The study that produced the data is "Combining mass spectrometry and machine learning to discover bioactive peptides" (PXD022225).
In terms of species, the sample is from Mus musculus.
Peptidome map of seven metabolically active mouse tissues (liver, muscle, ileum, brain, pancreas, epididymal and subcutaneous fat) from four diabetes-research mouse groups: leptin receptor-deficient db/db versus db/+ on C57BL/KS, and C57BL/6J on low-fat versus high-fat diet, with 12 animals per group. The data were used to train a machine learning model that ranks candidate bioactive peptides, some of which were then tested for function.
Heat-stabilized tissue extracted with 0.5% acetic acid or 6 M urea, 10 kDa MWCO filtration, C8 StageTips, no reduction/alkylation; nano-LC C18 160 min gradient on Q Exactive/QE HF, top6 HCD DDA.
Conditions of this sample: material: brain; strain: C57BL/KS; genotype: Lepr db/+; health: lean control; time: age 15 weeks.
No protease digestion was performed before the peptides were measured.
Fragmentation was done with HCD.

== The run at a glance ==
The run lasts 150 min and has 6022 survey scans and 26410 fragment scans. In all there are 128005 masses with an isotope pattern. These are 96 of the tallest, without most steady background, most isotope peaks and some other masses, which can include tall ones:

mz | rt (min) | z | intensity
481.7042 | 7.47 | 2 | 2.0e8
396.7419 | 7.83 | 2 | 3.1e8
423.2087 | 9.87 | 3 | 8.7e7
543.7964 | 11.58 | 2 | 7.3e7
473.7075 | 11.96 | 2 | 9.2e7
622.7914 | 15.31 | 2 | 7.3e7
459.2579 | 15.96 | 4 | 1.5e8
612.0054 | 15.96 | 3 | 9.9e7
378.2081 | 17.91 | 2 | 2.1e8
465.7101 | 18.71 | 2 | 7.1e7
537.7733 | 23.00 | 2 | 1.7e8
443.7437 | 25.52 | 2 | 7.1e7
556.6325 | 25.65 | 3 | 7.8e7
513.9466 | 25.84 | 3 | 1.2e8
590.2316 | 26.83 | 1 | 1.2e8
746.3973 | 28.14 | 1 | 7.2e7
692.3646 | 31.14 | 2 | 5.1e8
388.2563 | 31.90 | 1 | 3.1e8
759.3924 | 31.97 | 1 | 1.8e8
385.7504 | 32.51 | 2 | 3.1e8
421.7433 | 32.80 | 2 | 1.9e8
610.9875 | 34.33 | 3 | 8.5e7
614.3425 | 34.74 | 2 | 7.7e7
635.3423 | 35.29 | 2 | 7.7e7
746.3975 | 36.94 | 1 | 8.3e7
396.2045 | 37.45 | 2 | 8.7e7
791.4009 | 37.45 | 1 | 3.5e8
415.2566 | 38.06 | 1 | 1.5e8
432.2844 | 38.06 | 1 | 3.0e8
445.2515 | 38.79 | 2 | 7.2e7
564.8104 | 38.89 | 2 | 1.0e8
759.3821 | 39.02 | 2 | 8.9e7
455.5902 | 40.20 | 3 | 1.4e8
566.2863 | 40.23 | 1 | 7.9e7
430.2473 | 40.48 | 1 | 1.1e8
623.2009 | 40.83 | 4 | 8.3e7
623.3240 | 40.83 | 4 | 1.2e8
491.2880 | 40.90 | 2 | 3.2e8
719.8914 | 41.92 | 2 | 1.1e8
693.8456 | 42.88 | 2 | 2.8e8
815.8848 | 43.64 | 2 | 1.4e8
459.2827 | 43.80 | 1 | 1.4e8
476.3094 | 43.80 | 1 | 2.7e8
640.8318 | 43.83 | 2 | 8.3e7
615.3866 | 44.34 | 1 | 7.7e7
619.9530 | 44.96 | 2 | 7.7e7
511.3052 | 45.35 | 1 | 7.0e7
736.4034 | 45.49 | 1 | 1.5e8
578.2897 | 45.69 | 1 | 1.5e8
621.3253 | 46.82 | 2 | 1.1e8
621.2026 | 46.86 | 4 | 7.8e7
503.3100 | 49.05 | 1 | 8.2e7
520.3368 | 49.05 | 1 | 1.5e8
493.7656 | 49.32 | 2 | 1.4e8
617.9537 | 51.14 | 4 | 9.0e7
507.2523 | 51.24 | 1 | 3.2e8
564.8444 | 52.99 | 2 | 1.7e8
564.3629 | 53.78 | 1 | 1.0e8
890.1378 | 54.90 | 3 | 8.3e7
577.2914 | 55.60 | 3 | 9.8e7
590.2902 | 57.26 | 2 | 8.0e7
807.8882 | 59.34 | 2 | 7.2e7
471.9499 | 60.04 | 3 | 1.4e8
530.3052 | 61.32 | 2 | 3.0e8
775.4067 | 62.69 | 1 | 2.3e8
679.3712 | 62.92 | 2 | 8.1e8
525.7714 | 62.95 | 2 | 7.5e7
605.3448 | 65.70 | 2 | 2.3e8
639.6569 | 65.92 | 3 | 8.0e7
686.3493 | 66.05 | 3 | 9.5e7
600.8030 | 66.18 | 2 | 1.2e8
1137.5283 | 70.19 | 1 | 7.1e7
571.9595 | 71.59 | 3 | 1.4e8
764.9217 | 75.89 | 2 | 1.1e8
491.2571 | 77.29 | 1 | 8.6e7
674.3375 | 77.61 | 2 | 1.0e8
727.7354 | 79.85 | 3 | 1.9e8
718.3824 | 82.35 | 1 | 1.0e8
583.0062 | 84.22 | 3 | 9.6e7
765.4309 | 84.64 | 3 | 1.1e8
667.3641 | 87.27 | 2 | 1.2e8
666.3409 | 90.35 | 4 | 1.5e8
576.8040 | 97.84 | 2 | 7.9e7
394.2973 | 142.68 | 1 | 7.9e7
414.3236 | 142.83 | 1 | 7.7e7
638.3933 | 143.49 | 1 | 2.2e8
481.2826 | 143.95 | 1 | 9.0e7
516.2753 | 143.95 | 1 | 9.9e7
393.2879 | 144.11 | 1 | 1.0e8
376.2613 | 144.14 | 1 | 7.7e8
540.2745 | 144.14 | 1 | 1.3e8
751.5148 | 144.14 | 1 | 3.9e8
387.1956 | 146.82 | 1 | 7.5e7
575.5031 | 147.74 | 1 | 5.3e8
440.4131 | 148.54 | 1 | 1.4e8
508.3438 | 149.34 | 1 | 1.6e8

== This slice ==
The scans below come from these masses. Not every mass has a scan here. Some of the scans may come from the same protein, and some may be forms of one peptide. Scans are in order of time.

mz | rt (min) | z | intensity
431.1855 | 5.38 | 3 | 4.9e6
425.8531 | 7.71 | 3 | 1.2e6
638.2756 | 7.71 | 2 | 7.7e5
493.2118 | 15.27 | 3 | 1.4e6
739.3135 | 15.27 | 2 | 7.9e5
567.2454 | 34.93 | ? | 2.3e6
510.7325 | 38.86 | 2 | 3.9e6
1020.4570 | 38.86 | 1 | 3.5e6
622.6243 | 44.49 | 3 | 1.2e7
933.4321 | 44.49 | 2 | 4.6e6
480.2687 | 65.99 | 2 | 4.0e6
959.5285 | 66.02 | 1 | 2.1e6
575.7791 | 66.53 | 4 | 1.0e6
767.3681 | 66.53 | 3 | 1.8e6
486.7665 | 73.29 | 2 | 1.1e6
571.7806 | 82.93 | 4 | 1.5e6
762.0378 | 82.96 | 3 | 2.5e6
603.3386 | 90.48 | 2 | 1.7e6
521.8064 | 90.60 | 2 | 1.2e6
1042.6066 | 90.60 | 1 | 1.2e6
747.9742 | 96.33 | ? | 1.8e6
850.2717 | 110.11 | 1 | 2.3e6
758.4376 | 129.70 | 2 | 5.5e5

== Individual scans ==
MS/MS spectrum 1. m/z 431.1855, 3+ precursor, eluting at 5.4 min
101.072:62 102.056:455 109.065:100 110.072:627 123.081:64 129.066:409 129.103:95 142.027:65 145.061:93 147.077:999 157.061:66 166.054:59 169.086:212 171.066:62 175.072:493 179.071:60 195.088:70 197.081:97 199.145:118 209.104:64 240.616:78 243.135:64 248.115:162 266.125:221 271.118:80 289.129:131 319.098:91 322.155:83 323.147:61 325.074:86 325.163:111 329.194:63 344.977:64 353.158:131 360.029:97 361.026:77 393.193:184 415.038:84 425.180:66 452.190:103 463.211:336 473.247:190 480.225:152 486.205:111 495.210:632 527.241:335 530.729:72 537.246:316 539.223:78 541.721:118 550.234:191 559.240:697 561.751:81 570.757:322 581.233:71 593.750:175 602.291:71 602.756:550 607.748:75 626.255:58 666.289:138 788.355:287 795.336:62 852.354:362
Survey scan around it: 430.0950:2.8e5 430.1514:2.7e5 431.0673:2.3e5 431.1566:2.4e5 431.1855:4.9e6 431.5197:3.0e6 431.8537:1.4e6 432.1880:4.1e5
What it could be:
1) SSGAHGEEGSARM[Oxidation]	99%
Fragment annotation:
101.072 62 internal-GA-CO
102.056 455 imm E
109.065 100 ?
110.072 627 imm H
123.081 64 ?
129.066 409 internal-GA
129.103 95 ?
142.027 65 ?
145.061 93 internal-SG
147.077 999 a2
157.061 66 b2-H2O
166.054 59 y1
169.086 212 ?
171.066 62 ?
175.072 493 b2
179.071 60 ?
195.088 70 internal-HG
197.081 97 ?
199.145 118 ?
209.104 64 internal-AH
240.616 78 y4++
243.135 64 ?
248.115 162 ?
266.125 221 internal-GAH
271.118 80 ?
289.129 131 ?
319.098 91 ?
322.155 83 y2
323.147 61 internal-GAHG
325.074 86 ?
325.163 111 ?
329.194 63 y3-CH4SO
344.977 64 ?
353.158 131 internal-SGAH
360.029 97 ?
361.026 77 ?
393.193 184 y3
415.038 84 ?
425.180 66 precursor-H2O+++
452.190 103 ?
463.211 336 y9-CH4SO++
473.247 190 y5-CH4SO
480.225 152 y4
486.205 111 y9-H2O++
495.210 632 y9++
527.241 335 y11-CH4SO++
530.729 72 y10++
537.246 316 y5
539.223 78 ?
541.721 118 ?
550.234 191 y11-H2O++
559.240 697 y11++
561.751 81 ?
570.757 322 y12-CH4SO++
581.233 71 ?
593.750 175 y12-H2O++
602.291 71 y6-CH4SO
602.756 550 y12++
607.748 75 ?
626.255 58 b7
666.289 138 y6
788.355 287 y8-CH4SO
795.336 62 y7
852.354 362 y8

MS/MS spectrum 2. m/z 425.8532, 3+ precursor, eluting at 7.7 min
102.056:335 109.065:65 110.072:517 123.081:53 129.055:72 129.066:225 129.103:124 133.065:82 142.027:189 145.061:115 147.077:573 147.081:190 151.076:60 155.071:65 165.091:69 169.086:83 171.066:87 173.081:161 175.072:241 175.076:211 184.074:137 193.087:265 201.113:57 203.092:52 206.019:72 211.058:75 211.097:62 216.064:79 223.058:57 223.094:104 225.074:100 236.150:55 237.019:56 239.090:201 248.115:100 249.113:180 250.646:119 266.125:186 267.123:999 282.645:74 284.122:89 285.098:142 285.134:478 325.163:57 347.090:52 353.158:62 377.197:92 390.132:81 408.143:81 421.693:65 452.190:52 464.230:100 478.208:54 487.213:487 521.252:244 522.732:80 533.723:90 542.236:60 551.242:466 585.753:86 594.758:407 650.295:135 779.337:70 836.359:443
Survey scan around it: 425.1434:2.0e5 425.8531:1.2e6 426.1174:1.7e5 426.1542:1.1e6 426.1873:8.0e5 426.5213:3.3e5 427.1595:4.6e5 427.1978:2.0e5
Relative to scan 1, this peptide measures about 16.00 Da lighter. Recurring here: that scan's b2. Shifted by that mass: that scan's y3 to 377.197, y4 to 464.230, y5 to 521.252, y6 to 650.295, y7 to 779.337.
What it could be:
1) SSGAHGEEGSARM	99%
Fragment annotation:
102.056 335 imm E
109.065 65 ?
110.072 517 imm H
123.081 53 ?
129.055 72 ?
129.066 225 internal-GA
129.103 124 ?
133.065 82 ?
142.027 189 ?
145.061 115 internal-SG
147.077 573 a2
147.081 190 ?
151.076 60 ?
155.071 65 ?
165.091 69 ?
169.086 83 ?
171.066 87 ?
173.081 161 ?
175.072 241 b2
175.076 211 ?
184.074 137 ?
193.087 265 ?
201.113 57 ?
203.092 52 ?
206.019 72 ?
211.058 75 ?
211.097 62 ?
216.064 79 ?
223.058 57 ?
223.094 104 ?
225.074 100 ?
236.150 55 ?
237.019 56 ?
239.090 201 ?
248.115 100 ?
249.113 180 b6++
250.646 119 ?
266.125 186 internal-GAH
267.123 999 ?
282.645 74 ?
284.122 89 ?
285.098 142 ?
285.134 478 ?
325.163 57 ?
347.090 52 ?
353.158 62 internal-SGAH
377.197 92 y3
390.132 81 ?
408.143 81 ?
421.693 65 ?
452.190 52 ?
464.230 100 y4
478.208 54 y9-H2O++
487.213 487 y9++
521.252 244 y5
522.732 80 y10++
533.723 90 ?
542.236 60 y11-H2O++
551.242 466 y11++
585.753 86 y12-H2O++
594.758 407 y12++
650.295 135 y6
779.337 70 y7
836.359 443 y8

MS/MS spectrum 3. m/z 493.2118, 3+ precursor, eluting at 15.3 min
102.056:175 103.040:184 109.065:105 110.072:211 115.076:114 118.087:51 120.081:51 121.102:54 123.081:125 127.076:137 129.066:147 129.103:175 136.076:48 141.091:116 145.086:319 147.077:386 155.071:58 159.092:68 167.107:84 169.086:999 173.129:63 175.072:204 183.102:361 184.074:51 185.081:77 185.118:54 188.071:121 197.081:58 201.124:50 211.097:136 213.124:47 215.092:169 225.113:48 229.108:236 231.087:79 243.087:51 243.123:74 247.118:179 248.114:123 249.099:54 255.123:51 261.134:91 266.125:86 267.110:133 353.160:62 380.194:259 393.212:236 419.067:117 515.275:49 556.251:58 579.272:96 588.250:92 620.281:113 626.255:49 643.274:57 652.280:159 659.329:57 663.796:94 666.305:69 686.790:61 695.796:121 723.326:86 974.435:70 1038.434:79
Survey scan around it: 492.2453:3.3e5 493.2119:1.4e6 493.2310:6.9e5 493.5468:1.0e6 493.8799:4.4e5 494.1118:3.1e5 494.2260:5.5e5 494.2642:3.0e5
Relative to scan 1, the neutral mass is about 186.08 Da heavier. Recurring here: scan 1's b2 and b7. Shifted by that mass, divided by the ion's charge: that scan's y3 to 579.272 (y4 here), y4 to 666.305 (y5 here), y5 to 723.326 (y6 here), y8 to 1038.434 (y9 here), y9++ to 588.250 (y10++ here).
What it could be:
1) SSGAHGEEGSARM[Oxidation]W	99%
Fragment annotation:
102.056 175 imm E
103.040 184 ?
109.065 105 ?
110.072 211 imm H
115.076 114 ?
118.087 51 ?
120.081 51 ?
121.102 54 ?
123.081 125 ?
127.076 137 ?
129.066 147 ?
129.103 175 ?
136.076 48 ?
141.091 116 ?
145.086 319 ?
147.077 386 a2
155.071 58 ?
159.092 68 imm W
167.107 84 ?
169.086 999 ?
173.129 63 ?
175.072 204 b2
183.102 361 ?
184.074 51 ?
185.081 77 ?
185.118 54 ?
188.071 121 ?
197.081 58 ?
201.124 50 ?
211.097 136 ?
213.124 47 ?
215.092 169 ?
225.113 48 ?
229.108 236 ?
231.087 79 ?
243.087 51 ?
243.123 74 ?
247.118 179 ?
248.114 123 ?
249.099 54 ?
255.123 51 ?
261.134 91 ?
266.125 86 internal-GAH
267.110 133 ?
353.160 62 y6-H2O++
380.194 259 ?
393.212 236 ?
419.067 117 ?
515.275 49 y4-CH4SO
556.251 58 y10-CH4SO++
579.272 96 y4
588.250 92 y10++
620.281 113 y12-CH4SO++
626.255 49 b7
643.274 57 y12-H2O++
652.280 159 y12++
659.329 57 y6-CH4SO
663.796 94 y13-CH4SO++
666.305 69 y5
686.790 61 y13-H2O++
695.796 121 y13++
723.326 86 y6
974.435 70 y9-CH4SO
1038.434 79 y9

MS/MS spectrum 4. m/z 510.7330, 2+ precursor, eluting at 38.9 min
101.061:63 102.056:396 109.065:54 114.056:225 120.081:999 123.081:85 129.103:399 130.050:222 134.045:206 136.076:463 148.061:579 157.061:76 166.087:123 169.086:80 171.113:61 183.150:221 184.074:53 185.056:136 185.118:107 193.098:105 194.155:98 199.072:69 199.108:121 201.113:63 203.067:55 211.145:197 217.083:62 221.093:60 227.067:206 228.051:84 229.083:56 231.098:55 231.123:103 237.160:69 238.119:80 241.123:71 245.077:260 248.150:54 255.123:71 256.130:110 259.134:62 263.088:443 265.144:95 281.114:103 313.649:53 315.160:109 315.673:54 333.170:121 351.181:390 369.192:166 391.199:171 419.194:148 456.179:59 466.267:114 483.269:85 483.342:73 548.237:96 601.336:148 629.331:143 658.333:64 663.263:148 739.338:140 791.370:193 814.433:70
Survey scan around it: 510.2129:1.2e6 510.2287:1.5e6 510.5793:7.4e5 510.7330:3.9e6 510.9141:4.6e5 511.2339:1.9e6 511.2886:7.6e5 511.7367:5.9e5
What it could be:
1) PLPTGYEDE	99%
Fragment annotation:
101.061 63 ?
102.056 396 imm E
109.065 54 ?
114.056 225 ?
120.081 999 ?
123.081 85 ?
129.103 399 ?
130.050 222 y1-H2O
134.045 206 ?
136.076 463 imm Y
148.061 579 y1
157.061 76 ?
166.087 123 ?
169.086 80 ?
171.113 61 ?
183.150 221 a2
184.074 53 ?
185.056 136 ?
185.118 107 ?
193.098 105 ?
194.155 98 ?
199.072 69 ?
199.108 121 ?
201.113 63 ?
203.067 55 ?
211.145 197 b2
217.083 62 ?
221.093 60 ?
227.067 206 ?
228.051 84 ?
229.083 56 ?
231.098 55 ?
231.123 103 ?
237.160 69 ?
238.119 80 internal-PTG-H2O
241.123 71 ?
245.077 260 y2-H2O
248.150 54 ?
255.123 71 ?
256.130 110 internal-PTG
259.134 62 ?
263.088 443 y2
265.144 95 ?
281.114 103 ?
313.649 53 ?
315.160 109 ?
315.673 54 ?
333.170 121 ?
351.181 390 ?
369.192 166 ?
391.199 171 ?
419.194 148 internal-PTGY
456.179 59 ?
466.267 114 b5
483.269 85 ?
483.342 73 ?
548.237 96 internal-PTGYE
601.336 148 a6
629.331 143 b6
658.333 64 ?
663.263 148 internal-PTGYED
739.338 140 ?
791.370 193 ?
814.433 70 ?

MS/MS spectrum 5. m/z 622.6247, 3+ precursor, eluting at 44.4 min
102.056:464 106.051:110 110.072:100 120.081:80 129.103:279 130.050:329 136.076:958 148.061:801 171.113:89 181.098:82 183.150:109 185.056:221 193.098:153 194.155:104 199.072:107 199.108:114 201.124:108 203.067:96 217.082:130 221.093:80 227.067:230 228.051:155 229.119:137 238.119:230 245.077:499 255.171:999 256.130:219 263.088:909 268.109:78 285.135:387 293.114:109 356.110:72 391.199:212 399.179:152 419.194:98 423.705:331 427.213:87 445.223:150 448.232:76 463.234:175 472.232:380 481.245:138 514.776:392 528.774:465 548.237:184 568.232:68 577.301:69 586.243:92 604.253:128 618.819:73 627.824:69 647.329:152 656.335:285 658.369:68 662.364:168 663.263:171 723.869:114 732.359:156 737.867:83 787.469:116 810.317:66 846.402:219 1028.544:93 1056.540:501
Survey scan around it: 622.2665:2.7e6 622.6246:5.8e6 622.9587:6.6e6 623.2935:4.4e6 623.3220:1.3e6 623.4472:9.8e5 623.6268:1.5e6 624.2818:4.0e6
Compared with scan 4, the neutral mass is about 845.40 Da heavier. The peaks in common include that scan's y1 and y2. Moved by the same mass: scan 4's b2 to 1056.540 (b9 here).
What it could be:
1) FHNPHVNPLPTGYEDE	99%
Fragment annotation:
102.056 464 imm E
106.051 110 ?
110.072 100 imm H
120.081 80 imm F
129.103 279 ?
130.050 329 y1-H2O
136.076 958 imm Y
148.061 801 y1
171.113 89 internal-PT-CO
181.098 82 internal-PT-H2O
183.150 109 ?
185.056 221 ?
193.098 153 internal-GY-CO
194.155 104 ?
199.072 107 ?
199.108 114 internal-PT
201.124 108 ?
203.067 96 ?
217.082 130 ?
221.093 80 internal-GY
227.067 230 ?
228.051 155 ?
229.119 137 ?
238.119 230 internal-PTG-H2O
245.077 499 y2-H2O
255.171 999 ?
256.130 219 internal-PTG
263.088 909 y2
268.109 78 ?
285.135 387 b2
293.114 109 internal-YE
356.110 72 ?
391.199 212 ?
399.179 152 b3
419.194 98 internal-PTGY
423.705 331 b7++
427.213 87 ?
445.223 150 ?
448.232 76 internal-NPHV
463.234 175 ?
472.232 380 b8++
481.245 138 ?
514.776 392 ?
528.774 465 b9++
548.237 184 internal-PTGYE
568.232 68 ?
577.301 69 b10++
586.243 92 ?
604.253 128 ?
618.819 73 b11-H2O++
627.824 69 b11++
647.329 152 b12-H2O++
656.335 285 b12++
658.369 68 internal-PHVNPL
662.364 168 ?
663.263 171 internal-PTGYED
723.869 114 ?
732.359 156 b6
737.867 83 b13++
787.469 116 ?
810.317 66 y7
846.402 219 b7
1028.544 93 a9
1056.540 501 b9

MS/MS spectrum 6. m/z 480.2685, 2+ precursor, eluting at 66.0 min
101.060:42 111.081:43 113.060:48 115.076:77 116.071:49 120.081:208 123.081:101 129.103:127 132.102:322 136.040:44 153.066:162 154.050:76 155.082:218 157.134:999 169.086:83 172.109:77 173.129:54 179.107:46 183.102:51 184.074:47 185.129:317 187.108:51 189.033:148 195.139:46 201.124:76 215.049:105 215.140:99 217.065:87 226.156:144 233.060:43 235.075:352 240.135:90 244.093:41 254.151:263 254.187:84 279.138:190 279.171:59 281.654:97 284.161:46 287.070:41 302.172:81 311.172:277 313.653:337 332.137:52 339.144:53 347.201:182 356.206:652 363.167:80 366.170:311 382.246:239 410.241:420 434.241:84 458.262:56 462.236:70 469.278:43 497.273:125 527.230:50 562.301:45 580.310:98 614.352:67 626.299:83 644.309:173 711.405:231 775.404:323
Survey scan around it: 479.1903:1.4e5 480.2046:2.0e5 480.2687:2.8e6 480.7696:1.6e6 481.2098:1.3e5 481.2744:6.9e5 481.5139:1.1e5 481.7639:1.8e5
What it could be:
1) ALPGVGVSM[Oxidation]L	90%
Fragment annotation:
101.060 42 ?
111.081 43 ?
113.060 48 ?
115.076 77 ?
116.071 49 ?
120.081 208 ?
123.081 101 ?
129.103 127 ?
132.102 322 y1
136.040 44 ?
153.066 162 ?
154.050 76 ?
155.082 218 ?
157.134 999 a2
169.086 83 ?
172.109 77 ?
173.129 54 ?
179.107 46 ?
183.102 51 ?
184.074 47 ?
185.129 317 b2
187.108 51 ?
189.033 148 ?
195.139 46 ?
201.124 76 ?
215.049 105 ?
215.140 99 y2-CH4SO
217.065 87 ?
226.156 144 ?
233.060 43 ?
235.075 352 ?
240.135 90 ?
244.093 41 ?
254.151 263 internal-PGV
254.187 84 a3
279.138 190 y2
279.171 59 ?
281.654 97 ?
284.161 46 ?
287.070 41 ?
302.172 81 y3-CH4SO
311.172 277 internal-PGVG
313.653 337 ?
332.137 52 ?
339.144 53 ?
347.201 182 ?
356.206 652 ?
363.167 80 ?
366.170 311 y3
382.246 239 ?
410.241 420 internal-PGVGV
434.241 84 ?
458.262 56 y5-CH4SO
462.236 70 ?
469.278 43 ?
497.273 125 internal-PGVGVS
527.230 50 ?
562.301 45 ?
580.310 98 ?
614.352 67 y7-CH4SO
626.299 83 ?
644.309 173 ?
711.405 231 y8-CH4SO
775.404 323 y8

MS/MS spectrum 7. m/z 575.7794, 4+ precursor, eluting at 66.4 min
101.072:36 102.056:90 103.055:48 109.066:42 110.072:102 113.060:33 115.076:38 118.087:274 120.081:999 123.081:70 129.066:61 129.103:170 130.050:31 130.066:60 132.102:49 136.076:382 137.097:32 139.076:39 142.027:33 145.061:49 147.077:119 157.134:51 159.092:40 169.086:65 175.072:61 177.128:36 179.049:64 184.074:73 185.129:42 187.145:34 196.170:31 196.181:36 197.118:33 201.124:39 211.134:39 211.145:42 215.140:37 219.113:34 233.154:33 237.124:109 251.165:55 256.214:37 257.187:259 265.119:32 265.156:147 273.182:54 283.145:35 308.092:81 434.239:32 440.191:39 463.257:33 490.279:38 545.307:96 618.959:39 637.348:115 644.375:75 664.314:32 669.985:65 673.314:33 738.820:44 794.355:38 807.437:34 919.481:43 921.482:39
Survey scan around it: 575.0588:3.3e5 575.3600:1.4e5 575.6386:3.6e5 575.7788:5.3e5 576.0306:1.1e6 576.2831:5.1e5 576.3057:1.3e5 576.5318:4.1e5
What it could be:
1) SSGAHGEEGSARM[Oxidation]WKALTYFV	90%
Fragment annotation:
101.072 36 internal-GA-CO
102.056 90 imm E
103.055 48 ?
109.066 42 ?
110.072 102 imm H
113.060 33 ?
115.076 38 ?
118.087 274 y1
120.081 999 imm F
123.081 70 ?
129.066 61 internal-GA
129.103 170 ?
130.050 31 ?
130.066 60 ?
132.102 49 ?
136.076 382 imm Y
137.097 32 ?
139.076 39 ?
142.027 33 ?
145.061 49 internal-SG
147.077 119 a2
157.134 51 internal-AL-CO
159.092 40 imm W
169.086 65 ?
175.072 61 b2
177.128 36 ?
179.049 64 ?
184.074 73 ?
185.129 42 internal-AL
187.145 34 internal-LT-CO
196.170 31 ?
196.181 36 ?
197.118 33 ?
201.124 39 ?
211.134 39 ?
211.145 42 ?
215.140 37 internal-LT
219.113 34 ?
233.154 33 ?
237.124 109 internal-TY-CO
251.165 55 ?
256.214 37 ?
257.187 259 ?
265.119 32 internal-TY
265.156 147 y2
273.182 54 ?
283.145 35 ?
308.092 81 ?
434.239 32 ?
440.191 39 b5
463.257 33 ?
490.279 38 ?
545.307 96 ?
618.959 39 ?
637.348 115 ?
644.375 75 ?
664.314 32 ?
669.985 65 ?
673.314 33 ?
738.820 44 ?
794.355 38 b15++
807.437 34 ?
919.481 43 ?
921.482 39 ?

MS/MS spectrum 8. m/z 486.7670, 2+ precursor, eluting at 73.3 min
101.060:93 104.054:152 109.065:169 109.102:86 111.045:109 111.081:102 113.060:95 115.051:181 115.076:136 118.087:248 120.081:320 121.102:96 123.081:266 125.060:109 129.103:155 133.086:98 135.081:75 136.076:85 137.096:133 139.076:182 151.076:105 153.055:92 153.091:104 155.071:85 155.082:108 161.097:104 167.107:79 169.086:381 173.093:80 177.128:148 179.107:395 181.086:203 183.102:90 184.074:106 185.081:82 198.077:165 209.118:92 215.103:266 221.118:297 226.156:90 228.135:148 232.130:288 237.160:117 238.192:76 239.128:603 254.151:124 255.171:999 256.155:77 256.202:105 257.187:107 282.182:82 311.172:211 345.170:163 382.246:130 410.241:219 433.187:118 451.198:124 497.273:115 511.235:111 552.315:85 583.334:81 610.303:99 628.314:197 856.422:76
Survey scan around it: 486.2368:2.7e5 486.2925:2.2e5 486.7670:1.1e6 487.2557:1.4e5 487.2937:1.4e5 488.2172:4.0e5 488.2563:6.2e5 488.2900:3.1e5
What it could be:
1) PGVGVSMLNV	99%
Fragment annotation:
101.060 93 ?
104.054 152 imm M
109.065 169 ?
109.102 86 ?
111.045 109 ?
111.081 102 ?
113.060 95 ?
115.051 181 ?
115.076 136 ?
118.087 248 y1
120.081 320 ?
121.102 96 ?
123.081 266 ?
125.060 109 ?
129.103 155 ?
133.086 98 ?
135.081 75 ?
136.076 85 ?
137.096 133 ?
139.076 182 ?
151.076 105 ?
153.055 92 ?
153.091 104 ?
155.071 85 ?
155.082 108 b2
161.097 104 ?
167.107 79 ?
169.086 381 ?
173.093 80 ?
177.128 148 ?
179.107 395 ?
181.086 203 ?
183.102 90 ?
184.074 106 ?
185.081 82 ?
198.077 165 ?
209.118 92 ?
215.103 266 y2-NH3
221.118 297 ?
226.156 90 a3
228.135 148 ?
232.130 288 y2
237.160 117 ?
238.192 76 ?
239.128 603 ?
254.151 124 b3
255.171 999 ?
256.155 77 ?
256.202 105 ?
257.187 107 ?
282.182 82 ?
311.172 211 b4
345.170 163 ?
382.246 130 a5
410.241 219 b5
433.187 118 ?
451.198 124 ?
497.273 115 b6
511.235 111 ?
552.315 85 ?
583.334 81 ?
610.303 99 b7-H2O
628.314 197 b7
856.422 76 ?

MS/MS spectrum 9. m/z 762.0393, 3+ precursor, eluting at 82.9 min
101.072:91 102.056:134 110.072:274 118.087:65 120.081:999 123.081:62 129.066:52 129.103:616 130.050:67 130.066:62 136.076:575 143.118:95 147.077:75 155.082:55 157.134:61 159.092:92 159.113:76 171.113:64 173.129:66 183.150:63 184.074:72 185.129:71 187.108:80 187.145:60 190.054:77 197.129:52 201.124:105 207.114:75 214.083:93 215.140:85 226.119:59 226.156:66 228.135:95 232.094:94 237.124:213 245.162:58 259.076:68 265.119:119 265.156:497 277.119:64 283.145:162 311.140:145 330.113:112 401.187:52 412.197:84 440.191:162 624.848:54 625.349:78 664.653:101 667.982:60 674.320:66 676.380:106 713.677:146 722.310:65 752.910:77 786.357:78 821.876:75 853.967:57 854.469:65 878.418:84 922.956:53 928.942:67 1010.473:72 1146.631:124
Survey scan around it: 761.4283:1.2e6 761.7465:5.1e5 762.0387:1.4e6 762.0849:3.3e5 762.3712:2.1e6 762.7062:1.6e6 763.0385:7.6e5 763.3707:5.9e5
Against scan 7, the neutral mass is about 15.99 Da lighter. The peaks in common include scan 7's b5, y1 and y2. Moved by the same mass, divided by the ion's charge: scan 7's b15++ to 786.357.
What it could be:
1) SSGAHGEEGSARMWKALTYFV	90%
Fragment annotation:
101.072 91 internal-GA-CO
102.056 134 imm E
110.072 274 imm H
118.087 65 y1
120.081 999 imm F
123.081 62 ?
129.066 52 internal-GA
129.103 616 ?
130.050 67 ?
130.066 62 ?
136.076 575 imm Y
143.118 95 ?
147.077 75 a2
155.082 55 ?
157.134 61 internal-AL-CO
159.092 92 imm W
159.113 76 ?
171.113 64 ?
173.129 66 ?
183.150 63 ?
184.074 72 ?
185.129 71 internal-AL
187.108 80 ?
187.145 60 internal-LT-CO
190.054 77 ?
197.129 52 internal-LT-H2O
201.124 105 ?
207.114 75 ?
214.083 93 b3-H2O
215.140 85 internal-LT
226.119 59 ?
226.156 66 ?
228.135 95 ?
232.094 94 b3
237.124 213 internal-TY-CO
245.162 58 ?
259.076 68 ?
265.119 119 internal-TY
265.156 497 y2
277.119 64 ?
283.145 162 internal-YF-CO
311.140 145 internal-YF
330.113 112 ?
401.187 52 ?
412.197 84 a5
440.191 162 b5
624.848 54 ?
625.349 78 ?
664.653 101 ?
667.982 60 ?
674.320 66 ?
676.380 106 ?
713.677 146 ?
722.310 65 b14++
752.910 77 ?
786.357 78 b15++
821.876 75 b16++
853.967 57 ?
854.469 65 ?
878.418 84 b17++
922.956 53 y16++
928.942 67 b18++
1010.473 72 b19++
1146.631 124 ?

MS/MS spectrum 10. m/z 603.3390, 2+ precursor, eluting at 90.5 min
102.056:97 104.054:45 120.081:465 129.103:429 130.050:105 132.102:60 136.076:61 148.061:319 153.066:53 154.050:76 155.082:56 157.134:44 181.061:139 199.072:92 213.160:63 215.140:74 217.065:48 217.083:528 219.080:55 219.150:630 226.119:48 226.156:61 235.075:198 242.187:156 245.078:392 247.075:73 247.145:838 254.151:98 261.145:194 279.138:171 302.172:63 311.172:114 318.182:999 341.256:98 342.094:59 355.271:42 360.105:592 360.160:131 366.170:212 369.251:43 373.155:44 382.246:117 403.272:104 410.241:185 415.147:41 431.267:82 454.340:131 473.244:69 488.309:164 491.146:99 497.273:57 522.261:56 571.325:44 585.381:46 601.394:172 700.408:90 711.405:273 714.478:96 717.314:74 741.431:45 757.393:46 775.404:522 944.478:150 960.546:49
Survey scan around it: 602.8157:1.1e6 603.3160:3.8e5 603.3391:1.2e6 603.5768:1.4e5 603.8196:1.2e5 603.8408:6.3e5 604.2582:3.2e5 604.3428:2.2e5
Compared with scan 6, this peptide measures about 246.14 Da heavier. Recurring here: that scan's y1, y2, y3 and y8. Moved by the same mass: scan 6's b2 to 431.267 (b4 here).
What it could be:
1) FVALPGVGVSM[Oxidation]L	99%
Fragment annotation:
102.056 97 ?
104.054 45 imm M
120.081 465 imm F
129.103 429 ?
130.050 105 ?
132.102 60 y1
136.076 61 ?
148.061 319 ?
153.066 53 ?
154.050 76 ?
155.082 56 ?
157.134 44 ?
181.061 139 ?
199.072 92 ?
213.160 63 ?
215.140 74 y2-CH4SO
217.065 48 ?
217.083 528 ?
219.080 55 ?
219.150 630 a2
226.119 48 ?
226.156 61 ?
235.075 198 ?
242.187 156 ?
245.078 392 ?
247.075 73 ?
247.145 838 b2
254.151 98 internal-PGV
261.145 194 ?
279.138 171 y2
302.172 63 y3-CH4SO
311.172 114 internal-PGVG
318.182 999 b3
341.256 98 ?
342.094 59 ?
355.271 42 ?
360.105 592 ?
360.160 131 ?
366.170 212 y3
369.251 43 ?
373.155 44 ?
382.246 117 ?
403.272 104 a4
410.241 185 internal-PGVGV
415.147 41 ?
431.267 82 b4
454.340 131 ?
473.244 69 ?
488.309 164 ?
491.146 99 ?
497.273 57 internal-PGVGVS
522.261 56 y5
571.325 44 ?
585.381 46 ?
601.394 172 ?
700.408 90 ?
711.405 273 y8-CH4SO
714.478 96 ?
717.314 74 ?
741.431 45 b8
757.393 46 y8-H2O
775.404 522 y8
944.478 150 ?
960.546 49 ?

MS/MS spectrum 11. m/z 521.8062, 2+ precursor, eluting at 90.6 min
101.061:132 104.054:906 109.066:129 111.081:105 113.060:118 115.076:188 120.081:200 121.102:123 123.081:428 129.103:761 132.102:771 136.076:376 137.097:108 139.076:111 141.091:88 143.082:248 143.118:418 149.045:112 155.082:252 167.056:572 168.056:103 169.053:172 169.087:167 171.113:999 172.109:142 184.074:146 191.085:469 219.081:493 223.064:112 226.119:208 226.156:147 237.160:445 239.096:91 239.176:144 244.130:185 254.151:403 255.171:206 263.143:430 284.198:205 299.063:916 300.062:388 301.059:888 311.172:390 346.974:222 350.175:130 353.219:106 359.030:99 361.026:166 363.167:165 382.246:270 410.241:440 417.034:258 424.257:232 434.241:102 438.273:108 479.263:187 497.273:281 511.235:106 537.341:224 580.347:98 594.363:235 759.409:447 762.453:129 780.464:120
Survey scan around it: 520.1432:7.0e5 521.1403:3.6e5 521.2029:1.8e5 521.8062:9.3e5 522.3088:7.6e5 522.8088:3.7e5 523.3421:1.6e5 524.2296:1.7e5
What it could be:
1) VALPGVGVSML	99%
Fragment annotation:
101.061 132 ?
104.054 906 imm M
109.066 129 ?
111.081 105 ?
113.060 118 ?
115.076 188 ?
120.081 200 ?
121.102 123 ?
123.081 428 ?
129.103 761 ?
132.102 771 y1
136.076 376 ?
137.097 108 ?
139.076 111 ?
141.091 88 ?
143.082 248 ?
143.118 418 a2
149.045 112 ?
155.082 252 ?
167.056 572 ?
168.056 103 ?
169.053 172 ?
169.087 167 ?
171.113 999 b2
172.109 142 ?
184.074 146 ?
191.085 469 ?
219.081 493 ?
223.064 112 ?
226.119 208 internal-GVS-H2O
226.156 147 ?
237.160 445 ?
239.096 91 ?
239.176 144 ?
244.130 185 internal-GVS
254.151 403 internal-PGV
255.171 206 ?
263.143 430 y2
284.198 205 b3
299.063 916 ?
300.062 388 ?
301.059 888 ?
311.172 390 internal-PGVG
346.974 222 ?
350.175 130 y3
353.219 106 ?
359.030 99 ?
361.026 166 ?
363.167 165 ?
382.246 270 ?
410.241 440 internal-PGVGV
417.034 258 ?
424.257 232 ?
434.241 102 ?
438.273 108 b5
479.263 187 ?
497.273 281 internal-PGVGVS
511.235 106 ?
537.341 224 b6
580.347 98 ?
594.363 235 b7
759.409 447 y8
762.453 129 b9-H2O
780.464 120 b9

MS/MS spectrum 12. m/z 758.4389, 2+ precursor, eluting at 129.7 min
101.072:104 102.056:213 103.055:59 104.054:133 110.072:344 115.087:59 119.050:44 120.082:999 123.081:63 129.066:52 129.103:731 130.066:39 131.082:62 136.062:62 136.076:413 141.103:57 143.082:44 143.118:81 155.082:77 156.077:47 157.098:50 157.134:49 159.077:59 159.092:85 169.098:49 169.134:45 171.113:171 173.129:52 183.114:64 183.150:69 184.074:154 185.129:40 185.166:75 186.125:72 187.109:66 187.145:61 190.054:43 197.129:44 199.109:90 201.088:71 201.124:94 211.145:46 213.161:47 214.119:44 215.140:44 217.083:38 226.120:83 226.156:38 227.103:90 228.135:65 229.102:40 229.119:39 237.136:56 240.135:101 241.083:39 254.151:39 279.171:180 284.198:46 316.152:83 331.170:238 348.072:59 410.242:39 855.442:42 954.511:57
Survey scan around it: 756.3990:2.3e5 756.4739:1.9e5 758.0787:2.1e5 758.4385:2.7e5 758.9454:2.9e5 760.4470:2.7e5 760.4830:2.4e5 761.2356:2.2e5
What it could be:
1) VALPGVGVSMLNVFL	60%
Fragment annotation:
101.072 104 ?
102.056 213 ?
103.055 59 ?
104.054 133 imm M
110.072 344 ?
115.087 59 ?
119.050 44 ?
120.082 999 imm F
123.081 63 ?
129.066 52 ?
129.103 731 ?
130.066 39 ?
131.082 62 ?
136.062 62 ?
136.076 413 ?
141.103 57 ?
143.082 44 ?
143.118 81 a2
155.082 77 ?
156.077 47 ?
157.098 50 ?
157.134 49 ?
159.077 59 ?
159.092 85 ?
169.098 49 ?
169.134 45 ?
171.113 171 b2
173.129 52 ?
183.114 64 ?
183.150 69 ?
184.074 154 ?
185.129 40 ?
185.166 75 ?
186.125 72 ?
187.109 66 ?
187.145 61 ?
190.054 43 ?
197.129 44 ?
199.109 90 ?
201.088 71 ?
201.124 94 ?
211.145 46 ?
213.161 47 ?
214.119 44 internal-GVG
215.140 44 ?
217.083 38 ?
226.120 83 ?
226.156 38 ?
227.103 90 ?
228.135 65 ?
229.102 40 ?
229.119 39 ?
237.136 56 ?
240.135 101 ?
241.083 39 ?
254.151 39 internal-PGV
279.171 180 y2
284.198 46 b3
316.152 83 ?
331.170 238 ?
348.072 59 ?
410.242 39 internal-PGVGV
855.442 42 ?
954.511 57 ?

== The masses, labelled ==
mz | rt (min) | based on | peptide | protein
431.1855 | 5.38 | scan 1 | SSGAHGEEGSARM[Oxidation] | Cox6a1
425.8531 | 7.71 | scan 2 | SSGAHGEEGSARM | Cox6a1
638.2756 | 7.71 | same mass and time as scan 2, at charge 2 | SSGAHGEEGSARM | Cox6a1
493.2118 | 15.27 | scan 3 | SSGAHGEEGSARM[Oxidation]W | Cox6a1
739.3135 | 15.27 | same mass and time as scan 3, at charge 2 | SSGAHGEEGSARM[Oxidation]W | Cox6a1
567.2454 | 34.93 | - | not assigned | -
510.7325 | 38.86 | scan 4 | PLPTGYEDE | Cox6a1
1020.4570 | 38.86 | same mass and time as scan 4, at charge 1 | PLPTGYEDE | Cox6a1
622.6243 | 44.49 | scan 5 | FHNPHVNPLPTGYEDE | Cox6a1
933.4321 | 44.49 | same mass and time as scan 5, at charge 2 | FHNPHVNPLPTGYEDE | Cox6a1
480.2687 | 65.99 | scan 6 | ALPGVGVSM[Oxidation]L | Cox6a1
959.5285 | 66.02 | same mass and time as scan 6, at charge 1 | ALPGVGVSM[Oxidation]L | Cox6a1
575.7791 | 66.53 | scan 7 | SSGAHGEEGSARM[Oxidation]WKALTYFV | Cox6a1
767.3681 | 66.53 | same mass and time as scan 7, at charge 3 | SSGAHGEEGSARM[Oxidation]WKALTYFV | Cox6a1
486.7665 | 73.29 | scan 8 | PGVGVSMLNV | Cox6a1
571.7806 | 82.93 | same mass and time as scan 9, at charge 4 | SSGAHGEEGSARMWKALTYFV | Cox6a1
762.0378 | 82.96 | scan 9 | SSGAHGEEGSARMWKALTYFV | Cox6a1
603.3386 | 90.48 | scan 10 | FVALPGVGVSM[Oxidation]L | Cox6a1
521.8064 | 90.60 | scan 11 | VALPGVGVSML | Cox6a1
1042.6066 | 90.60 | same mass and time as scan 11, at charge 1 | VALPGVGVSML | Cox6a1
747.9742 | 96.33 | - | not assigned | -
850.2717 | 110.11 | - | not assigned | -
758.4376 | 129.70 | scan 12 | VALPGVGVSMLNVFL (uncertain) | Cox6a1, if the peptide is right

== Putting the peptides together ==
- Scans 1, 2, 3, 4, 5, 6, 7, 8, 9, 10 and 11: 9 peptides of Cytochrome c oxidase subunit 6A1, mitochondrial (Cox6a1, P43024). These scans cover residues 27-59 and 96-111 of its 111 residues. Scan 12 may belong here too.